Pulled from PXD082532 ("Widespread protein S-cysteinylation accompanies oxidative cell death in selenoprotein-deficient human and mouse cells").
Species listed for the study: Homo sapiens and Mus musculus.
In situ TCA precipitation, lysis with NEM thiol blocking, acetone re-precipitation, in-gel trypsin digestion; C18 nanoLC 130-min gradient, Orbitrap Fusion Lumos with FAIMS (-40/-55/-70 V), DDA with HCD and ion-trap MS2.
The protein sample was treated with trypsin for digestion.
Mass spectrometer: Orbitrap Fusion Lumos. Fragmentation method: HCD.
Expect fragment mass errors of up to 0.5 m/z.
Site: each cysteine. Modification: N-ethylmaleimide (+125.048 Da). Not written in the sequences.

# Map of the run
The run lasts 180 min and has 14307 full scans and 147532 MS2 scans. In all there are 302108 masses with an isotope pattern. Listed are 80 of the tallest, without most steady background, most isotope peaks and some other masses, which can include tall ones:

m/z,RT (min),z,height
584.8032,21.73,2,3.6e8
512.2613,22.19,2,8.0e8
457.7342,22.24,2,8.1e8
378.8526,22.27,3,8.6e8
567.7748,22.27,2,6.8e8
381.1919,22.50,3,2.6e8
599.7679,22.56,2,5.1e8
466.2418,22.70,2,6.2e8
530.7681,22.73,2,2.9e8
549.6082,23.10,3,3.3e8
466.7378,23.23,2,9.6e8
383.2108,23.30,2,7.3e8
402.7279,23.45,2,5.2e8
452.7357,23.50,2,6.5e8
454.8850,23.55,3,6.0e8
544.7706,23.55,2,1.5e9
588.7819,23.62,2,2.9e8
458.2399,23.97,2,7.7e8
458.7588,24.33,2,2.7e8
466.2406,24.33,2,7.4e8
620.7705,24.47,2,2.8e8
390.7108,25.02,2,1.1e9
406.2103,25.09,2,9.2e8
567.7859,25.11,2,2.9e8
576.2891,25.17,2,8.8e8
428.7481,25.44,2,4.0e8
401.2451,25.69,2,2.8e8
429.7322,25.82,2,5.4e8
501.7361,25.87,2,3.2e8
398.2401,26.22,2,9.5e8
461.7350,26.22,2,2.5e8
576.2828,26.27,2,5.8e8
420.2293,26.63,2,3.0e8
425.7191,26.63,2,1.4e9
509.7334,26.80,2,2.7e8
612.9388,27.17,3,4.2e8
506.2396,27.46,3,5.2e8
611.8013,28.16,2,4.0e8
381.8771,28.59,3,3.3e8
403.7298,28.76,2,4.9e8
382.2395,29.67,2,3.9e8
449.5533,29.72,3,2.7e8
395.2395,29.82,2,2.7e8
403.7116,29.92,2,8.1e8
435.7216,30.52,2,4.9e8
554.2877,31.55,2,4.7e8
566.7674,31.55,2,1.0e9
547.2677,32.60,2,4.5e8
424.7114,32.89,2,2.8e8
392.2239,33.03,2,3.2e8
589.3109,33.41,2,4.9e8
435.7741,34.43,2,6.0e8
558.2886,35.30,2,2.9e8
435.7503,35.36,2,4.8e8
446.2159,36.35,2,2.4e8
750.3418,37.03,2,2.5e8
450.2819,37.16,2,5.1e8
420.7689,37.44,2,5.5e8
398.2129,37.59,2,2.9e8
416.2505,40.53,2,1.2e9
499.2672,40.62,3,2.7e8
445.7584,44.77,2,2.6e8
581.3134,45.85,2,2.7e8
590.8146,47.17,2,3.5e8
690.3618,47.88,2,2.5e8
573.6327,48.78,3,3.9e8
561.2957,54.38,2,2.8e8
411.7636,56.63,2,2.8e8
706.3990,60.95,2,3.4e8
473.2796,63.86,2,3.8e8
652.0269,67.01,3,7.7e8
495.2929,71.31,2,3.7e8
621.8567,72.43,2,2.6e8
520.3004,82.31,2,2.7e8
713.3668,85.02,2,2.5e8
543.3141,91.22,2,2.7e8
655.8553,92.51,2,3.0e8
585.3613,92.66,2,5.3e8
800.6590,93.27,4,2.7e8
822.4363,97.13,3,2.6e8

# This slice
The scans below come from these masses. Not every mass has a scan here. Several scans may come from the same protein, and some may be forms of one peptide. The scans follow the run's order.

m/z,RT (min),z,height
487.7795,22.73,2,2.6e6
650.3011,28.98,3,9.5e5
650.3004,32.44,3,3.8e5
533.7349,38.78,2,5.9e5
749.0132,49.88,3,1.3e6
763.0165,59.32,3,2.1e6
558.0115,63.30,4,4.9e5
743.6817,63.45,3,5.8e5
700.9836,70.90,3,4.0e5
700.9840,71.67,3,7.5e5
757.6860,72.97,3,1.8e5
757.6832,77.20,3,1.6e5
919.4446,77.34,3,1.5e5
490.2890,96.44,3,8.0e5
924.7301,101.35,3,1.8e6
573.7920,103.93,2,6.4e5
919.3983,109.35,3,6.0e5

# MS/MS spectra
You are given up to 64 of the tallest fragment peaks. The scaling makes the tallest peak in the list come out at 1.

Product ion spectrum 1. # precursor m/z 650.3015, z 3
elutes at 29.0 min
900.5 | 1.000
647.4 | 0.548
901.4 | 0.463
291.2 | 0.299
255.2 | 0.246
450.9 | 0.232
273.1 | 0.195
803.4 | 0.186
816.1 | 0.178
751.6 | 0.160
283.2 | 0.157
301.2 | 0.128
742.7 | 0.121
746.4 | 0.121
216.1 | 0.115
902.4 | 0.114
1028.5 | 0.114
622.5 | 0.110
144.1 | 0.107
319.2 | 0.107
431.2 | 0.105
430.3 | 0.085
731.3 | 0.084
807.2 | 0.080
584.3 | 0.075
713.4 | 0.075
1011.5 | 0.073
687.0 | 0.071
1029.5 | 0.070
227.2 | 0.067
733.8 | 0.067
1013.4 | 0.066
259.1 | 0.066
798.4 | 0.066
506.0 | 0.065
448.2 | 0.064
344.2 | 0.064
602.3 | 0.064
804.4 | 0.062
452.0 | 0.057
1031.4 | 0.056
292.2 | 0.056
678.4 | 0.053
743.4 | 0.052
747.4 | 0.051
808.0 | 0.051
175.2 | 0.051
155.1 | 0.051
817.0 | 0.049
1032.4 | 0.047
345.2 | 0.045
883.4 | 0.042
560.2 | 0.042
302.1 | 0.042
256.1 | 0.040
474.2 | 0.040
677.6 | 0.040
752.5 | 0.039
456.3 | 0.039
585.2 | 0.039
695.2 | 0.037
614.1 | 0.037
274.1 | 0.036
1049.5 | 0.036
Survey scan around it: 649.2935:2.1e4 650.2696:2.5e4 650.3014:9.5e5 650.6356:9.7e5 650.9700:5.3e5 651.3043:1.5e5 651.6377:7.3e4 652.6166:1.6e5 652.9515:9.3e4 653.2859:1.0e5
Fragment annotation:
175.2  y1 +R
431.2  y3 +QQ
216.1  y3²⁺
560.2  y4 +E
647.4  y5 +S
746.4  y6 +V
803.4  y7 +G
900.5  y8 +P
450.9  y8²⁺
1028.5  y9 +Q
622.5  y11²⁺ +SK
751.6  y13²⁺ +EE
816.1  y14²⁺ +E
319.2  b2 +(+42.01)-EF
448.2  b3 +E
1049.5  b8
602.3  b10²⁺ +PG
695.2  b12²⁺ +VS
883.4  y8-NH3
301.2  b2-H2O
1031.4  b8-H2O
144.1  a1
291.2  a2
747.4  y6+i
804.4  y7+i
901.4  y8+i
1029.5  y9+i
Best candidate: (+42.01)-EFEEESKQPGVSEQQR
Estimated probability: 0.65

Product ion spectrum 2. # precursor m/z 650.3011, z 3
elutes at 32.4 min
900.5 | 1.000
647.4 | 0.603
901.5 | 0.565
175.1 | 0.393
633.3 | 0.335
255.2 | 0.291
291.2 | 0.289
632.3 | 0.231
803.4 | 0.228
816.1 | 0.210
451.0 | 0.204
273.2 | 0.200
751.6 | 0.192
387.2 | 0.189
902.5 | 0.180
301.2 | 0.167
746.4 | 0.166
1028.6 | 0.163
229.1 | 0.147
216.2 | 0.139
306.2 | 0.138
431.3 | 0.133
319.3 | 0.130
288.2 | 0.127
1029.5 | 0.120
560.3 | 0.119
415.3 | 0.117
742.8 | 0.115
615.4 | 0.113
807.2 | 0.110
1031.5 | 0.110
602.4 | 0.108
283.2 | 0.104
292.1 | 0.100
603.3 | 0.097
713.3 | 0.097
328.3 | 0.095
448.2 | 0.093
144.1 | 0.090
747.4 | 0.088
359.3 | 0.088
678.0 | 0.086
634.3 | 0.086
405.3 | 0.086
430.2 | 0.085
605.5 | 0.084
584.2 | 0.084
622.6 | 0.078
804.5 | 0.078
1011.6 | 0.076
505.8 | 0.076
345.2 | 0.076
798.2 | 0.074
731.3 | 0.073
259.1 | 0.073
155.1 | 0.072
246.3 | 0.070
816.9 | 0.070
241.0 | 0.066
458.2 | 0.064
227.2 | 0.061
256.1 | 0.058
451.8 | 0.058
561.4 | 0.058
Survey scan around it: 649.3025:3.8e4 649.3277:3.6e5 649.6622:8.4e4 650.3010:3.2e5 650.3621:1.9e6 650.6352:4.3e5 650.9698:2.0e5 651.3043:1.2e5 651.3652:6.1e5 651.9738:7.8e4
Fragment annotation:
175.1  y1 +R
431.3  y3 +QQ
216.2  y3²⁺
560.3  y4 +E
647.4  y5 +S
746.4  y6 +V
803.4  y7 +G
900.5  y8 +P
451.0  y8²⁺
1028.6  y9 +Q
622.6  y11²⁺ +SK
816.1  y14²⁺ +EEE
319.3  b2 +(+42.01)-EF
448.2  b3 +E
602.4  b10²⁺
1011.6  y9-NH3
505.8  y9-H2O²⁺
678.0  y12-H2O²⁺
301.2  b2-H2O
430.2  b3-H2O
1031.5  b8-H2O
144.1  a1
291.2  a2
561.4  y4+i
747.4  y6+i
804.5  y7+i
901.5  y8+i
1029.5  y9+i
Best candidate: (+42.01)-EFEEESKQPGVSEQQR
Estimated probability: 0.80

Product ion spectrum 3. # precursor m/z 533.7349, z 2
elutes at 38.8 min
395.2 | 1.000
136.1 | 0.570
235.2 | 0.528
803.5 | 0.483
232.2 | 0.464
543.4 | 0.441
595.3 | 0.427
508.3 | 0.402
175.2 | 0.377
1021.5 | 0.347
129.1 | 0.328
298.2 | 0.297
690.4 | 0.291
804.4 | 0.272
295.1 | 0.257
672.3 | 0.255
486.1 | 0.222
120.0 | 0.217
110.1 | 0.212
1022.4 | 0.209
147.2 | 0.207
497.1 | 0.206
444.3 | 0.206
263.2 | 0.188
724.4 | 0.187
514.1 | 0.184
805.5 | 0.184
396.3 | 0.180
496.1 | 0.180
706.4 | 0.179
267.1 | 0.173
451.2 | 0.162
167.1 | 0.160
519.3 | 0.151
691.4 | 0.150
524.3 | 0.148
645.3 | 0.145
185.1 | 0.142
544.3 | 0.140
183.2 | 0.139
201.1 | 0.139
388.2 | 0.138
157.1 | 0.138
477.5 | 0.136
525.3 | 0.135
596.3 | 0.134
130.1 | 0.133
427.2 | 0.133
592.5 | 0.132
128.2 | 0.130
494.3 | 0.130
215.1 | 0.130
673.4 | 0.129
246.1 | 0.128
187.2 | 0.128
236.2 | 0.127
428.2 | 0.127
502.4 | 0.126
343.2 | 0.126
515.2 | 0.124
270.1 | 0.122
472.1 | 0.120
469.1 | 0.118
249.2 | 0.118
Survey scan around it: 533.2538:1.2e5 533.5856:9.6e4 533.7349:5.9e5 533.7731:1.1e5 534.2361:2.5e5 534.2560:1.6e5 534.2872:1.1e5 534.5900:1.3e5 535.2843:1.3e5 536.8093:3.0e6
Fragment annotation:
175.2  y1 +R
232.2  y2 +G
395.2  y3 +Y
508.3  y4 +L
595.3  y5 +S
298.2  y5²⁺
724.4  y6 +E
343.2  b2 +CN
472.1  b3 +E
672.3  b5 +SL
157.1  y1-H2O
215.1  y2-NH3
706.4  y6-H2O
201.1  a1
444.3  a3
136.1  Imm-Y
396.3  y3+i
596.3  y5+i
673.4  b5+i
Best candidate: CNESLYGR
Estimated probability: 0.99

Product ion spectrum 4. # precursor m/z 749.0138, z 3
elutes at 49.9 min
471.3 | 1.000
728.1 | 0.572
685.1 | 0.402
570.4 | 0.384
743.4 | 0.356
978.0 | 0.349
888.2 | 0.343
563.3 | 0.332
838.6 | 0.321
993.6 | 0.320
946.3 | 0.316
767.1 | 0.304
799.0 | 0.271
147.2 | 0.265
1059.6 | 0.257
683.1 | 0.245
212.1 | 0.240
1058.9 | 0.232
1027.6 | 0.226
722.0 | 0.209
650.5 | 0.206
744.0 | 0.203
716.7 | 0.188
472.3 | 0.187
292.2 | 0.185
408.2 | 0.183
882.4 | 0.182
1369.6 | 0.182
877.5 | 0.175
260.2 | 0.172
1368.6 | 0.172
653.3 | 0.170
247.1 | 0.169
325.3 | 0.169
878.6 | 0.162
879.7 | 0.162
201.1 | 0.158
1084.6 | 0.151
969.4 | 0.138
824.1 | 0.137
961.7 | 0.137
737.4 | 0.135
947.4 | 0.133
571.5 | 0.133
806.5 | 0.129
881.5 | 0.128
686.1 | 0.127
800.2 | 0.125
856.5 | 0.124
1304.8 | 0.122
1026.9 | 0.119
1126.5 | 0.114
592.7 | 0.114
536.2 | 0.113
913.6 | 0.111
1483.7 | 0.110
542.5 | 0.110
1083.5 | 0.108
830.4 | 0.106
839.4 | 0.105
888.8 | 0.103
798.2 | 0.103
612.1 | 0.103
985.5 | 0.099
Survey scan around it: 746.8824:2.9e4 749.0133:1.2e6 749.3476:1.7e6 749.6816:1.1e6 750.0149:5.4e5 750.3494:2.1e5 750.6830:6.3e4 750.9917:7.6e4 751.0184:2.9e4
Fragment annotation:
147.2  y1 +K
260.2  y2 +I
471.3  y4 +PN
570.4  y5 +V
946.3  y8 +NM(+15.99)D
1083.5  y9 +H
542.5  y9²⁺
592.7  y10²⁺ +T
1368.6  y12 +PS
685.1  y12²⁺
799.0  y13²⁺ +C
1058.9  y17²⁺
292.2  b2 +KY
536.2  b4 +ED
325.3  b5²⁺ +I
877.5  b6 +C
650.5  b10²⁺
838.6  b13²⁺ +NM(+15.99)D
888.2  b14²⁺ +V
993.6  b16²⁺ +PN
743.4  prec-H2O³⁺
472.3  y4+i
571.5  y5+i
947.4  y8+i
1369.6  y12+i
Best candidate: KYEDICPSTHNM(+15.99)DVPNIK
Estimated probability: 0.99

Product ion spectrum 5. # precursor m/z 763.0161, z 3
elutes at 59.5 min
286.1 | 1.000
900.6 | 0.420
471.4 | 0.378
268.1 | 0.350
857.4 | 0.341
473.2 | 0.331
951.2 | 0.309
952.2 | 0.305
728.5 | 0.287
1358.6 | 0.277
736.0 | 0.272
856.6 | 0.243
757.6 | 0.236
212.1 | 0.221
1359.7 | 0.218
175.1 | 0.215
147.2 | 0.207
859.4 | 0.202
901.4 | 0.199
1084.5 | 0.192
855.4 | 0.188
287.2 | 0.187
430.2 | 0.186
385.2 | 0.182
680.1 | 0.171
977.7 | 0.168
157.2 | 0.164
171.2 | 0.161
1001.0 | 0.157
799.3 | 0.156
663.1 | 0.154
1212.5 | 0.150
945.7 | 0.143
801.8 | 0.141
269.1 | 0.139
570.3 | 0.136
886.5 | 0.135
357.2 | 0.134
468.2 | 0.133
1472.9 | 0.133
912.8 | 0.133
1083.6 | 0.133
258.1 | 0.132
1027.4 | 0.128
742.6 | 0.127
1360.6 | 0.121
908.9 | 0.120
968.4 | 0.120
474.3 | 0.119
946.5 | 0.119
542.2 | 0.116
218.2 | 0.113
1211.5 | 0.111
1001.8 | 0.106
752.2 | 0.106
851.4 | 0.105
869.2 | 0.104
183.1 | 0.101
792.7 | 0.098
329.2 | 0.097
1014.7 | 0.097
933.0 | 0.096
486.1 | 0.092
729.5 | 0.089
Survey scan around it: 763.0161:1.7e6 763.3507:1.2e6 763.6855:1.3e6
Relative to scan 4, this peptide measures about 42.01 Da heavier. Recurring here: scan 4's y1, y4, y5, y9, y9²⁺ and y13²⁺. Moved by the same mass, divided by the ion's charge: scan 4's b13²⁺ to 859.4, b14²⁺ to 908.9, b16²⁺ to 1014.7.
Fragment annotation:
147.2  y1 +K
471.4  y4 +PNI
570.3  y5 +V
286.1  y5²⁺
1083.6  y9
542.2  y9²⁺
799.3  y13²⁺
855.4  y14²⁺ +I
912.8  y15²⁺ +D
977.7  y16²⁺ +E
171.2  b1 +(+42.01)-K
728.5  b11²⁺
486.1  b11³⁺
801.8  b12²⁺ +M(+15.99)
859.4  b13²⁺ +D
908.9  b14²⁺ +V
1014.7  b16²⁺ +PN
357.2  y3-NH3
Best candidate: (+42.01)-KYEDICPSTHNM(+15.99)DVPNIK
Estimated probability: 0.85

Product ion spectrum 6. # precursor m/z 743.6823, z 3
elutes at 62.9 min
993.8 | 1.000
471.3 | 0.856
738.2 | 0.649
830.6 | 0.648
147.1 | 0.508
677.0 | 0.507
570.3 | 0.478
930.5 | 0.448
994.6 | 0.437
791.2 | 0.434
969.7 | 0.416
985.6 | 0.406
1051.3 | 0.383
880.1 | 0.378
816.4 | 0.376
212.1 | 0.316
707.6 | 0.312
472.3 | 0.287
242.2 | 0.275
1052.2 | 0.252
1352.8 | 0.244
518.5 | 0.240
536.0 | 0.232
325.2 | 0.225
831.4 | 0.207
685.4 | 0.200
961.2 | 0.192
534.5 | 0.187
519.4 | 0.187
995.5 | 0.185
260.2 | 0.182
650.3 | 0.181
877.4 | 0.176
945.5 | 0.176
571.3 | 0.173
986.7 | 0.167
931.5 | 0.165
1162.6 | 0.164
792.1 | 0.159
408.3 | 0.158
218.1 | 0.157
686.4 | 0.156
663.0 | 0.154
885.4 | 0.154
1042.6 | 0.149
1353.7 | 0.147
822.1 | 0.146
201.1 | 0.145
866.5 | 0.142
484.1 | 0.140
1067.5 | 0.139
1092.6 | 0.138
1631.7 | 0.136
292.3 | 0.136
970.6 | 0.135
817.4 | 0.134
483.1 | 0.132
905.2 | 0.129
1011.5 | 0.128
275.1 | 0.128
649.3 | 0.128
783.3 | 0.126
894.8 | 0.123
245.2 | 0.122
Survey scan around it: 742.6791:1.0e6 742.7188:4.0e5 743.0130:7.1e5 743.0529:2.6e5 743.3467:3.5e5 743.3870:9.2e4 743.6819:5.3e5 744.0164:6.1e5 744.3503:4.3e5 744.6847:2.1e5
Compared with scan 4, this peptide measures about 15.99 Da lighter. Recurring here: that scan's b2, b5²⁺, b6, b10²⁺, y1, y2, y4 and y5. Moved by the same mass, divided by the ion's charge: scan 4's b13²⁺ to 830.6, b14²⁺ to 880.1, b16²⁺ to 985.6, y8 to 930.5, y9 to 1067.5.
Fragment annotation:
147.1  y1 +K
260.2  y2 +I
471.3  y4 +PN
570.3  y5 +V
685.4  y6 +D
816.4  y7 +M
930.5  y8 +N
1067.5  y9 +H
534.5  y9²⁺
1352.8  y12 +PST
677.0  y12²⁺
791.2  y13²⁺ +C
905.2  y15²⁺ +DI
969.7  y16²⁺ +E
1051.3  y17²⁺ +Y
292.3  b2 +KY
649.3  b5 +EDI
325.2  b5²⁺
877.4  b6 +C
1162.6  b9 +PST
650.3  b10²⁺ +H
707.6  b11²⁺ +N
830.6  b13²⁺ +MD
880.1  b14²⁺ +V
985.6  b16²⁺ +PN
242.2  y2-H2O
275.1  b2-NH3
472.3  y4+i
571.3  y5+i
817.4  y7+i
931.5  y8+i
1353.7  y12+i
Best candidate: KYEDICPSTHNMDVPNIK
Estimated probability: 0.99

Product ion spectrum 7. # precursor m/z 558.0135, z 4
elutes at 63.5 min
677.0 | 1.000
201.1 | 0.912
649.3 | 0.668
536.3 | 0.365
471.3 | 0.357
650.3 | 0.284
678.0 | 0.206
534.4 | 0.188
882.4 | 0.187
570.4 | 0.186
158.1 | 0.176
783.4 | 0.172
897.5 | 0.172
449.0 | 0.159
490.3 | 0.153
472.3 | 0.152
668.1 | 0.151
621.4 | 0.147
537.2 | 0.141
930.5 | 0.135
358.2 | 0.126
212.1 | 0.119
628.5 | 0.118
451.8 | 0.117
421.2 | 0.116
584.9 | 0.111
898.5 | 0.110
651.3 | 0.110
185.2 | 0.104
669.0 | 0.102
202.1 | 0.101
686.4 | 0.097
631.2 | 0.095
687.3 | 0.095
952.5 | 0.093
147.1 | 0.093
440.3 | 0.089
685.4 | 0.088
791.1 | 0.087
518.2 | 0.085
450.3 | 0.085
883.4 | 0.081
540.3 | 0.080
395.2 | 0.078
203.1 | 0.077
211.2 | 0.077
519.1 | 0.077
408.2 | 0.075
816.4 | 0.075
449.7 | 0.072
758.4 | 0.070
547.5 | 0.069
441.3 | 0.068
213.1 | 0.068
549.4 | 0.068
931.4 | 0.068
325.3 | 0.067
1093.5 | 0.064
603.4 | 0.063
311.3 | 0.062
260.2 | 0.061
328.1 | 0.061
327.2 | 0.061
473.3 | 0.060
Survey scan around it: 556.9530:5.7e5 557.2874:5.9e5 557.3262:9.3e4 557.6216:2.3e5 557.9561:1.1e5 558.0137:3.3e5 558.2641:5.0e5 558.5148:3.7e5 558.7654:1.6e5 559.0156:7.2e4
Same neutral mass as scan 6, at another charge. Recurring here: that scan's y4, y5, y6, y7, y8, y9²⁺, y12²⁺ and y13²⁺.
Fragment annotation:
147.1  y1 +K
260.2  y2 +I
471.3  y4 +PN
570.4  y5 +V
685.4  y6 +D
816.4  y7 +M
930.5  y8 +N
534.4  y9²⁺ +H
584.9  y10²⁺ +T
628.5  y11²⁺ +S
677.0  y12²⁺ +P
451.8  y12³⁺
791.1  y13²⁺ +C
421.2  b3 +KYE
211.2  b3²⁺
536.3  b4 +D
649.3  b5 +I
325.3  b5²⁺
518.2  b4-H2O
631.2  b5-H2O
472.3  y4+i
537.2  b4+i
931.4  y8+i
Best candidate: KYEDICPSTHNMDVPNIK
Estimated probability: 0.99

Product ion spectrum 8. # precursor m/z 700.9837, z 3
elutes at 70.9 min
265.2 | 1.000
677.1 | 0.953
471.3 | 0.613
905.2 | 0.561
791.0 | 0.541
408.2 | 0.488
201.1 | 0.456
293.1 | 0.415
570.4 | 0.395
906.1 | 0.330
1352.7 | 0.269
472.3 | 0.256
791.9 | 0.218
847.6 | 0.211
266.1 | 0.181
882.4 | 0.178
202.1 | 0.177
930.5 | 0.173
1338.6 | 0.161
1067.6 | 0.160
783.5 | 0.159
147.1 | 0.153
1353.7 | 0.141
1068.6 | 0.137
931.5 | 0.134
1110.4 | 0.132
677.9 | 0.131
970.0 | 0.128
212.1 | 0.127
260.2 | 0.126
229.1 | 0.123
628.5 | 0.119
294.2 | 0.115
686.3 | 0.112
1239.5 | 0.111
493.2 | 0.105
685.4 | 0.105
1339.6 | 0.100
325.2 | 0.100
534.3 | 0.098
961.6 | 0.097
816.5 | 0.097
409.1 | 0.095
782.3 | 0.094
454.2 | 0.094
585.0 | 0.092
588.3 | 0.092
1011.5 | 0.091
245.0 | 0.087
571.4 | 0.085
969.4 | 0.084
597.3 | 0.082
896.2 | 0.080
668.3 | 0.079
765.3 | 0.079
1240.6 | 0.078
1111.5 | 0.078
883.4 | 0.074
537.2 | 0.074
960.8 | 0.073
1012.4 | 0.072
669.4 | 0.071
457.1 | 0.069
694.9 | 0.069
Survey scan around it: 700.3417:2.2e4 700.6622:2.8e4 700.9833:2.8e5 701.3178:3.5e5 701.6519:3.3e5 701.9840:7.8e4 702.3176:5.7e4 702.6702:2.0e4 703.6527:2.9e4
Relative to scan 7, this peptide measures about 128.10 Da lighter. The peaks in common include scan 7's y6, y7, y8, y9²⁺, y10²⁺, y11²⁺, y12²⁺ and y13²⁺. Moved by the same mass: scan 7's b3 to 293.1 (b2 here), b4 to 408.2 (b3 here).
Fragment annotation:
147.1  y1 +K
260.2  y2 +I
471.3  y4 +PN
570.4  y5 +V
685.4  y6 +D
816.5  y7 +M
930.5  y8 +N
1067.6  y9 +H
534.3  y9²⁺
585.0  y10²⁺ +T
628.5  y11²⁺ +S
1352.7  y12 +P
677.1  y12²⁺
791.0  y13²⁺ +C
847.6  y14²⁺ +I
905.2  y15²⁺ +D
293.1  b2 +YE
408.2  b3 +D
454.2  y4-NH3
896.2  y15-H2O²⁺
265.2  a2
694.9  prec-H2O³⁺
409.1  b3+i
472.3  y4+i
571.4  y5+i
1068.6  y9+i
1353.7  y12+i
Best candidate: YEDICPSTHNMDVPNIK
Estimated probability: 0.99

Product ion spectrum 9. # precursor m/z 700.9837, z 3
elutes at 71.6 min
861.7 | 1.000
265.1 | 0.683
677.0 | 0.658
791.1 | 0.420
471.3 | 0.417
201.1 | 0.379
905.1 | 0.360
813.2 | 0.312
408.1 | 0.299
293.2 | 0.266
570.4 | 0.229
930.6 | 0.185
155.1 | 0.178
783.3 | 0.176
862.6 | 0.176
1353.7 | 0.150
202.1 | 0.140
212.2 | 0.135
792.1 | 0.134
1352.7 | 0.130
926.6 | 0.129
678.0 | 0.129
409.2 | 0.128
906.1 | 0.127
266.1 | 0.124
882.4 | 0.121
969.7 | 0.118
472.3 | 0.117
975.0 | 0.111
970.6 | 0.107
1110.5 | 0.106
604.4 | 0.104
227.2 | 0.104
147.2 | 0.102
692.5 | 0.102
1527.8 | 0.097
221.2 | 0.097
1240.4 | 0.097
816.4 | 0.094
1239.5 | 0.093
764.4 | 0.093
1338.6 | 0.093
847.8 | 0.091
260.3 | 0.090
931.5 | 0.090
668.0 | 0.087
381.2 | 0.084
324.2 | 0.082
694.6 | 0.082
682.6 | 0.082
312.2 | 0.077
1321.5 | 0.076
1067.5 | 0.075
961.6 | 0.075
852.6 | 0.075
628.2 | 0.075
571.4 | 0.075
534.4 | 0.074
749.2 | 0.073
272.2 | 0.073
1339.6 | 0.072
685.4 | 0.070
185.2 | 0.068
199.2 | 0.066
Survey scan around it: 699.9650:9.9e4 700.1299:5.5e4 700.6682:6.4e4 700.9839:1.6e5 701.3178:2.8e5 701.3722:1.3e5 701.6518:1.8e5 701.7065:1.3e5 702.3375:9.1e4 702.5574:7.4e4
The same precursor as scan 8. The peaks in common include that scan's y9, y9²⁺, y11²⁺, y12, y12²⁺, y13²⁺, y14²⁺ and y15²⁺.
Fragment annotation:
147.2  y1 +K
260.3  y2 +I
471.3  y4 +PN
570.4  y5 +V
685.4  y6 +D
816.4  y7 +M
930.6  y8 +N
1067.5  y9 +H
534.4  y9²⁺
628.2  y11²⁺ +ST
1352.7  y12 +P
677.0  y12²⁺
791.1  y13²⁺ +C
847.8  y14²⁺ +I
905.1  y15²⁺ +D
969.7  y16²⁺ +E
293.2  b2 +YE
408.1  b3 +D
749.2  b5 +IC
668.0  y12-H2O²⁺
265.1  a2
472.3  y4+i
571.4  y5+i
931.5  y8+i
Best candidate: YEDICPSTHNMDVPNIK
Estimated probability: 0.99

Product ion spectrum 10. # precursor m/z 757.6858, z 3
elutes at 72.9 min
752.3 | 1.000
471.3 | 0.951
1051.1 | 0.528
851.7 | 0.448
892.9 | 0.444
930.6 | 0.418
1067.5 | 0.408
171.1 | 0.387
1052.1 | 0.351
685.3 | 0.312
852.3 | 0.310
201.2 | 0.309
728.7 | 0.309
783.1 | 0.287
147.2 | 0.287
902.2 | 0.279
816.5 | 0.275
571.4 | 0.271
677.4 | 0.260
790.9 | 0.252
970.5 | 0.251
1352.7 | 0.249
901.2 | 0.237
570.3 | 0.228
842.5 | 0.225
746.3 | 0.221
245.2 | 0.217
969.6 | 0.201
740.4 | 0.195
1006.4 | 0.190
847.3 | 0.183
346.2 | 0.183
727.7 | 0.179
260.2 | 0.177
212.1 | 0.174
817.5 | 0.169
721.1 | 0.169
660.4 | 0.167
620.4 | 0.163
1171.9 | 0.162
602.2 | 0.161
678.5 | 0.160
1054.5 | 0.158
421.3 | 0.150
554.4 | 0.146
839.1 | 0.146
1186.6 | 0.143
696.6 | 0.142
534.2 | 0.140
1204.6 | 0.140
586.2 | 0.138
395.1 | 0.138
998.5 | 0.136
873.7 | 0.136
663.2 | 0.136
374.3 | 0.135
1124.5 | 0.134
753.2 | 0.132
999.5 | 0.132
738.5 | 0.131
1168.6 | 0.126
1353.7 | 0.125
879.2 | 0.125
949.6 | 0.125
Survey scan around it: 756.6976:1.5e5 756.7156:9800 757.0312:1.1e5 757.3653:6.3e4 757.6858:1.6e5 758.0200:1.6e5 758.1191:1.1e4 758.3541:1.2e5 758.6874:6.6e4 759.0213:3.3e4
Against scan 5, the neutral mass is about 15.99 Da lighter. Shared peaks include that scan's b1, b11²⁺, y1, y4 and y5. Shifted by that mass, divided by the ion's charge: scan 5's b13²⁺ to 851.7, b14²⁺ to 901.2, b16²⁺ to 1006.4, y9 to 1067.5, y9²⁺ to 534.2.
Fragment annotation:
147.2  y1 +K
260.2  y2 +I
374.3  y3 +N
471.3  y4 +P
570.3  y5 +V
685.3  y6 +D
816.5  y7 +M
930.6  y8 +N
1067.5  y9 +H
534.2  y9²⁺
1168.6  y10 +T
1352.7  y12 +PS
790.9  y13²⁺ +C
847.3  y14²⁺ +I
969.6  y16²⁺ +ED
1051.1  y17²⁺ +Y
171.1  b1 +(+42.01)-K
346.2  b5²⁺
1204.6  b9
728.7  b11²⁺ +HN
851.7  b13²⁺ +MD
901.2  b14²⁺ +V
949.6  b15²⁺ +P
1006.4  b16²⁺ +N
998.5  b7-H2O
842.5  b13-H2O²⁺
817.5  y7+i
1353.7  y12+i
Best candidate: (+42.01)-KYEDICPSTHNMDVPNIK
Estimated probability: 0.90

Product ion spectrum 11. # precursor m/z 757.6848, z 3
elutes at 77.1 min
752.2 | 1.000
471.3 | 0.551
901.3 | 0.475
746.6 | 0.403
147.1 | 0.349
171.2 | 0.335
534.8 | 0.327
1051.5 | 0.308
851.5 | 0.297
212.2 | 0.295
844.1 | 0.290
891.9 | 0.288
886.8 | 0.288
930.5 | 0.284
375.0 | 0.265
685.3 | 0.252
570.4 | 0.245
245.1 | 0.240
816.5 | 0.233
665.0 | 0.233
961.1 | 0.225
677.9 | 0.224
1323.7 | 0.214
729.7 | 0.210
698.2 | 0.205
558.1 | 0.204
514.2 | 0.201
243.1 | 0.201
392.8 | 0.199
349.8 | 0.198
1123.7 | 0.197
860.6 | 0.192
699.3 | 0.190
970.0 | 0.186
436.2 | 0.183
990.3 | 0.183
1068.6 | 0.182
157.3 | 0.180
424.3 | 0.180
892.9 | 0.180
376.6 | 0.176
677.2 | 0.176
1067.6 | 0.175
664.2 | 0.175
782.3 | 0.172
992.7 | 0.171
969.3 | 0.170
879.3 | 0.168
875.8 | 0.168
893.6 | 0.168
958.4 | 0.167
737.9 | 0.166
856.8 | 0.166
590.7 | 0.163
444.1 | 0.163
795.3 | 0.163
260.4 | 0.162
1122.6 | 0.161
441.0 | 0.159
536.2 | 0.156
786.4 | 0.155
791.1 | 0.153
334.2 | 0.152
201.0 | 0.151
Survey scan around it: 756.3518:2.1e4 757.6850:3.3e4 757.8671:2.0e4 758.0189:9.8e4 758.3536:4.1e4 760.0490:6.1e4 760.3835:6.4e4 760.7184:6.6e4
Same precursor as scan 10, but 4 min later. Shared peaks include scan 10's y4, y5, y6, y7, y8, y9, y13²⁺ and y16²⁺.
Fragment annotation:
147.1  y1 +K
260.4  y2 +I
471.3  y4 +PN
570.4  y5 +V
685.3  y6 +D
816.5  y7 +M
930.5  y8 +N
1067.6  y9 +H
677.2  y12²⁺ +PST
791.1  y13²⁺ +C
969.3  y16²⁺ +EDI
171.2  b1 +(+42.01)-K
334.2  b2 +Y
851.5  b13²⁺
243.1  y2-NH3
891.9  b14-H2O²⁺
901.3  b14²⁺ or b6-H2O
Best candidate: (+42.01)-KYEDICPSTHNMDVPNIK
Estimated probability: 0.70
Other contenders: K(+42.01)YEDICPSTHNMDVPNIK, probability 0.10

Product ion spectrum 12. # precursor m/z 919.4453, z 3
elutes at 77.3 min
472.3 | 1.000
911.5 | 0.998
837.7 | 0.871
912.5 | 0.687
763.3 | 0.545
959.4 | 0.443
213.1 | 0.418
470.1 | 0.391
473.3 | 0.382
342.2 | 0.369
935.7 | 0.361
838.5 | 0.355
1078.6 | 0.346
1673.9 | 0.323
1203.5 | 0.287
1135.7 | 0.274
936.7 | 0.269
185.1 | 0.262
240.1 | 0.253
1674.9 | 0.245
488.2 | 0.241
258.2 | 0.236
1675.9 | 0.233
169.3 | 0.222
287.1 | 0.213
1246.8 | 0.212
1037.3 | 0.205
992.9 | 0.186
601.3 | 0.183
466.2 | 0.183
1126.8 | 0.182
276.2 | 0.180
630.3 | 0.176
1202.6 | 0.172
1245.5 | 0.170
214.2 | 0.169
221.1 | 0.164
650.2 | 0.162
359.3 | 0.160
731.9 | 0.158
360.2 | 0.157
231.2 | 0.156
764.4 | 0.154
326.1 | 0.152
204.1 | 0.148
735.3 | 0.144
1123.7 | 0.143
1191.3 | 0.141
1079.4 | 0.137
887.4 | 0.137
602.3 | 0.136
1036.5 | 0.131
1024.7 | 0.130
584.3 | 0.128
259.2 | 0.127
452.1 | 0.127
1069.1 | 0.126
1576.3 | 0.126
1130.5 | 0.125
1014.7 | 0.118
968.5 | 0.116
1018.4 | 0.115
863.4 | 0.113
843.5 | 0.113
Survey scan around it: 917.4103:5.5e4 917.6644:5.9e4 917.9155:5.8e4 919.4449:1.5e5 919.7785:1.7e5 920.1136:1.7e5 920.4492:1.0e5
Fragment annotation:
276.2  y2 +EK
472.3  y4 +PV
911.5  y8
1024.7  y9 +I
731.9  y13²⁺
837.7  y15²⁺ +PD
887.4  y16²⁺ +V
935.7  y17²⁺ +P
992.9  y18²⁺ +N
1078.6  y20²⁺ +NG
231.2  b2 +ET
488.2  b4 +EQ
601.3  b5 +I
258.2  y2-H2O
213.1  b2-H2O
342.2  b3-H2O
470.1  b4-H2O
584.3  b5-NH3
473.3  y4+i
912.5  y8+i
Best candidate: ETEQINGNPVPDEN(+0.98)GHIPGWVPVEK
Estimated probability: 0.85

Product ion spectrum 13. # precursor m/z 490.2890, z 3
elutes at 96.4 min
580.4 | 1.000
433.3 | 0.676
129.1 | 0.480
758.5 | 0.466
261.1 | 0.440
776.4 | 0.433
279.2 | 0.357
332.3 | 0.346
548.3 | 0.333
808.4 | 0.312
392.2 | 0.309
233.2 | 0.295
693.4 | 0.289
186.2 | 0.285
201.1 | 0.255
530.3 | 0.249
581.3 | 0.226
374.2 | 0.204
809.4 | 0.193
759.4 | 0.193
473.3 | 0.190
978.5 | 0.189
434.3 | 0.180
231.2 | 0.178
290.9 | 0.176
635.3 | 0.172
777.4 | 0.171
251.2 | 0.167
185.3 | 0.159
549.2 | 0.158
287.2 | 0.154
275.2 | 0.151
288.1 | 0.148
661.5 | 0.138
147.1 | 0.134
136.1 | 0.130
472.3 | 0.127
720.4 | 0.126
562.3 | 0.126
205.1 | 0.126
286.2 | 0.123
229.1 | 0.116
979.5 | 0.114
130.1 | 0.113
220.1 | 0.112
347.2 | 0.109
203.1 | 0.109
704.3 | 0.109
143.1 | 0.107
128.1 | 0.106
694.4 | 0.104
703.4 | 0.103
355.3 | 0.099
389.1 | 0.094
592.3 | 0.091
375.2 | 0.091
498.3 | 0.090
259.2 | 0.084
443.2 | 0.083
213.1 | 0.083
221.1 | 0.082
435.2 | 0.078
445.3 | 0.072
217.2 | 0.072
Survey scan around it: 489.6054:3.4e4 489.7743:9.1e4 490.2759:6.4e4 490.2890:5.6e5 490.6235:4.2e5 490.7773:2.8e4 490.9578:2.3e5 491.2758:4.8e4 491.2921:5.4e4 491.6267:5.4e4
Fragment annotation:
147.1  y1 +K
275.2  y2 +K
332.3  y3 +G
433.3  y4 +T
217.2  y4²⁺
580.4  y5 +F
290.9  y5²⁺
693.4  y6 +I
347.2  y6²⁺
808.4  y7 +D
978.5  y9 +GI
279.2  b2 +(+42.01)-VH
392.2  b3 +L
548.3  b5 +VG
661.5  b6 +I
776.4  b7 +D
445.3  b8²⁺ +I
129.1  y1-H2O
562.3  y5-H2O
261.1  b2-H2O
374.2  b3-H2O
758.5  b7-H2O
251.2  a2
530.3  b5-H2O or y10-H2O²⁺
434.3  y4+i
549.2  b5+i
581.3  y5+i
694.4  y6+i
759.4  b7-H2O+i
777.4  b7+i
809.4  y7+i
979.5  y9+i
Best candidate: (+42.01)-VHLVGIDIFTGKK
Estimated probability: 0.75

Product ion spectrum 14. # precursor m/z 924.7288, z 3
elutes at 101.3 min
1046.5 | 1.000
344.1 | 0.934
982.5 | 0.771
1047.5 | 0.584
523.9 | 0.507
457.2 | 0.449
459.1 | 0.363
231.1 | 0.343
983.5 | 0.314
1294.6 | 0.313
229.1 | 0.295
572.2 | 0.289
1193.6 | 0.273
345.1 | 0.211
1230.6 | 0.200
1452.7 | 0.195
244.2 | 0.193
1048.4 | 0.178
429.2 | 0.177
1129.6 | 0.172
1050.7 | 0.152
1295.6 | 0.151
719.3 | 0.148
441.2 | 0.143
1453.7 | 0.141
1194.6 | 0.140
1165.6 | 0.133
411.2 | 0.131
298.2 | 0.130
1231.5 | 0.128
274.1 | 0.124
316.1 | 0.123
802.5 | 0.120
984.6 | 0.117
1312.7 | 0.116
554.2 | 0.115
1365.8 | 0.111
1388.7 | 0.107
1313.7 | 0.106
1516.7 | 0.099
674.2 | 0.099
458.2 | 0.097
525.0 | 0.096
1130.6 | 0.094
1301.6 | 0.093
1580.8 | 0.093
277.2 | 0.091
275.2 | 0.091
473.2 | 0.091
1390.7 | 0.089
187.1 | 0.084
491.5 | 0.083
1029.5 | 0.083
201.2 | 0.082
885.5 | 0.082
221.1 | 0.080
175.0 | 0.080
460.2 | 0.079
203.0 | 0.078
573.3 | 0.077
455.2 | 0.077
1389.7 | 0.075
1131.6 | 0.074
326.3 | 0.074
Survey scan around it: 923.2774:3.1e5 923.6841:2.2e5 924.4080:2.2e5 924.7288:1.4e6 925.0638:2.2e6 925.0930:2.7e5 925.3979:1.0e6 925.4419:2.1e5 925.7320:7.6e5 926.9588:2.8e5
Fragment annotation:
175.0  y1 +R
674.2  y5
802.5  y6 +Q
1046.5  y8 +PM(+15.99)
523.9  y8²⁺
1193.6  y9 +F
1294.6  y10 +T
1452.7  y12 +SA
1580.8  y14 +GA
229.1  b2 +(+42.01)-AD
344.1  b3 +D
457.2  b4 +L
572.2  b5 +D
719.3  b6 +F
1029.5  y8-NH3
554.2  b5-H2O
201.2  a2
316.1  a3
429.2  y4-NH3 or a4
458.2  b4+i
573.3  b5+i
1047.5  y8+i
1194.6  y9+i
1295.6  y10+i
1453.7  y12+i
Best candidate: (+42.01)-ADDLDFETGDAGASATFPM(+15.99)QCSALR
Estimated probability: 0.99

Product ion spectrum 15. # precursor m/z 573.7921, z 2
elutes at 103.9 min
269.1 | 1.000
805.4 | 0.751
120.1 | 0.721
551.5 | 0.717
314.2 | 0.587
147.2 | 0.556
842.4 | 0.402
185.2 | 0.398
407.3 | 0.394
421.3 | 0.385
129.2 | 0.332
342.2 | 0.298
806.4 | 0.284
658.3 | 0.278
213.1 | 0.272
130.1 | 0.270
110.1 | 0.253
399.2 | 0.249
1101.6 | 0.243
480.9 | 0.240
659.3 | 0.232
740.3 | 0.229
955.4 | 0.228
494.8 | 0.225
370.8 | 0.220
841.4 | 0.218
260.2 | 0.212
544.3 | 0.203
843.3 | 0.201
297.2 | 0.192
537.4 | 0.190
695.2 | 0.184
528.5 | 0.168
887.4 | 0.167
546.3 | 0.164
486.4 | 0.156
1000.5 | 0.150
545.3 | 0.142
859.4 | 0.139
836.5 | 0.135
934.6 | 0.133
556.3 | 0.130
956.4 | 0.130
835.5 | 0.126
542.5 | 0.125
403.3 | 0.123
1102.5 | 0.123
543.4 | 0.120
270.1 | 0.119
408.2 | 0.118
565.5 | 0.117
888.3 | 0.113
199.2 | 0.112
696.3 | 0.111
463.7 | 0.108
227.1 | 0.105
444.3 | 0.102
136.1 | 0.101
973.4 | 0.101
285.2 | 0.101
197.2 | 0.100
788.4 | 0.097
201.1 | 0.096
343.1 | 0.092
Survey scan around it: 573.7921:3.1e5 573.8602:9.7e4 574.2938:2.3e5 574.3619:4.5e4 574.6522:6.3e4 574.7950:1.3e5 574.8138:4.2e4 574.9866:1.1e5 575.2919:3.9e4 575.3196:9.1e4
Fragment annotation:
147.2  y1 +K
260.2  y2 +L
407.3  y3 +F
544.3  y4 +H
658.3  y5 +N
805.4  y6 +F
403.3  y6²⁺
342.2  b2 +CL
740.3  b5 +FNH
887.4  b6 +F
1000.5  b7 +L
129.2  y1-H2O
788.4  y6-NH3
201.1  a1
314.2  a2
110.1  Imm-H
120.1  Imm-F
408.2  y3+i
806.4  y6+i
888.3  b6+i
Best candidate: CLFNHFLK
Estimated probability: 0.98

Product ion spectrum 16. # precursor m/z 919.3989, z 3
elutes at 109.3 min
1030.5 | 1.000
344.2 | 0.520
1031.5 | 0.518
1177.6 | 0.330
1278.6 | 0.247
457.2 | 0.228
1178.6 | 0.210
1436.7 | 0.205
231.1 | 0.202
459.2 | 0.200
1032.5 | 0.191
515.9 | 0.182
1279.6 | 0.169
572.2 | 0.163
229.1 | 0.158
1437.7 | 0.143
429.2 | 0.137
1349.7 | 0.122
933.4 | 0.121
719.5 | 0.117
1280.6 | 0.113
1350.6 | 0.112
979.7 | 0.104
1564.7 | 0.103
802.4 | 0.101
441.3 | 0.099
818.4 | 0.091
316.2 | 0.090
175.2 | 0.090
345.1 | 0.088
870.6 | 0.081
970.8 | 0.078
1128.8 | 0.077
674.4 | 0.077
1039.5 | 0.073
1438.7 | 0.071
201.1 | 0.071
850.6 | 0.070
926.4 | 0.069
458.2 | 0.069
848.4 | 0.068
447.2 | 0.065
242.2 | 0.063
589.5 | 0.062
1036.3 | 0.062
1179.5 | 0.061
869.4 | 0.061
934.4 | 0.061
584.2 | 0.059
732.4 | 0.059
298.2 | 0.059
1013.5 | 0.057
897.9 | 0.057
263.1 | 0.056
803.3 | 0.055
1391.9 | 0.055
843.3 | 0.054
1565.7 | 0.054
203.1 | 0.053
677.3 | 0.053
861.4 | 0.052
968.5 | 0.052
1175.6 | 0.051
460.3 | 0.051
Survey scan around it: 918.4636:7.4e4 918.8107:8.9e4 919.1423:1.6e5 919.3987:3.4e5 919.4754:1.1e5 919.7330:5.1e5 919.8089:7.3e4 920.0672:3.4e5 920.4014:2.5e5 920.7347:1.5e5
Against scan 14, the neutral mass is about 15.99 Da lighter. Recurring here: scan 14's b2, b3, b4, b5, y1, y5 and y6. Moved by the same mass, divided by the ion's charge: that scan's y8 to 1030.5, y8²⁺ to 515.9, y9 to 1177.6, y10 to 1278.6, y12 to 1436.7.
Fragment annotation:
175.2  y1 +R
674.4  y5
802.4  y6 +Q
933.4  y7 +M
1030.5  y8 +P
515.9  y8²⁺
1177.6  y9 +F
589.5  y9²⁺
1278.6  y10 +T
1349.7  y11 +A
1436.7  y12 +S
1564.7  y14 +GA
818.4  y15²⁺ +A
229.1  b2 +(+42.01)-AD
344.2  b3 +D
457.2  b4 +L
572.2  b5 +D
848.4  b7 +FE
1013.5  y8-NH3
201.1  a2
316.2  a3
429.2  a4 or y4-NH3
458.2  b4+i
803.3  y6+i
934.4  y7+i
1031.5  y8+i
1178.6  y9+i
1279.6  y10+i
1350.6  y11+i
1437.7  y12+i
1565.7  y14+i
Best candidate: (+42.01)-ADDLDFETGDAGASATFPMQCSALR
Estimated probability: 0.99

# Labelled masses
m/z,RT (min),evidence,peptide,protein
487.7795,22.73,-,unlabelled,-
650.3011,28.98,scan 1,(+42.01)-EFEEESKQPGVSEQQR (uncertain),"MTA2, if the peptide is right"
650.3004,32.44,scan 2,(+42.01)-EFEEESKQPGVSEQQR (uncertain),"MTA2, if the peptide is right"
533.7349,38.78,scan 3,CNESLYGR,FHL3
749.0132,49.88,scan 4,KYEDICPSTHNM(+15.99)DVPNIK,EIF5A (or a close relative)
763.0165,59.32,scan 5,(+42.01)-KYEDICPSTHNM(+15.99)DVPNIK,EIF5A (or a close relative)
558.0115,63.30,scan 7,KYEDICPSTHNMDVPNIK,EIF5A (or a close relative)
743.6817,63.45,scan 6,KYEDICPSTHNMDVPNIK,EIF5A (or a close relative)
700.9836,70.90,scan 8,YEDICPSTHNMDVPNIK,EIF5A (or a close relative)
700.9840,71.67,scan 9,YEDICPSTHNMDVPNIK,EIF5A (or a close relative)
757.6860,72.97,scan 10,(+42.01)-KYEDICPSTHNMDVPNIK,EIF5A (or a close relative)
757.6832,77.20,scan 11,(+42.01)-KYEDICPSTHNMDVPNIK (site uncertain),EIF5A (or a close relative)
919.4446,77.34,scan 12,ETEQINGNPVPDEN(+0.98)GHIPGWVPVEK,RLIG1
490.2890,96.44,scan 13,(+42.01)-VHLVGIDIFTGKK (uncertain),"EIF5A (or a close relative), if the peptide is right"
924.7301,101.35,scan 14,(+42.01)-ADDLDFETGDAGASATFPM(+15.99)QCSALR,EIF5A (or a close relative)
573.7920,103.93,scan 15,CLFNHFLK,RLIG1
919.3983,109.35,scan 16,(+42.01)-ADDLDFETGDAGASATFPMQCSALR,EIF5A (or a close relative)

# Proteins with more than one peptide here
- Scans 4, 5, 6, 7, 8, 9, 10, 11, 14 and 16: 3 peptides of Eukaryotic translation initiation factor 5A-1 (EIF5A, P63241, Homo sapiens). These scans cover residues 2-26 and 68-85 of its 154 residues. Each could also come from a close relative. Scan 13 may belong here too.
- Scans 12 and 15: 2 peptides of RNA ligase 1 (RLIG1, Q8N999, Homo sapiens). These scans cover residues 123-147 and 302-309 of its 325 residues.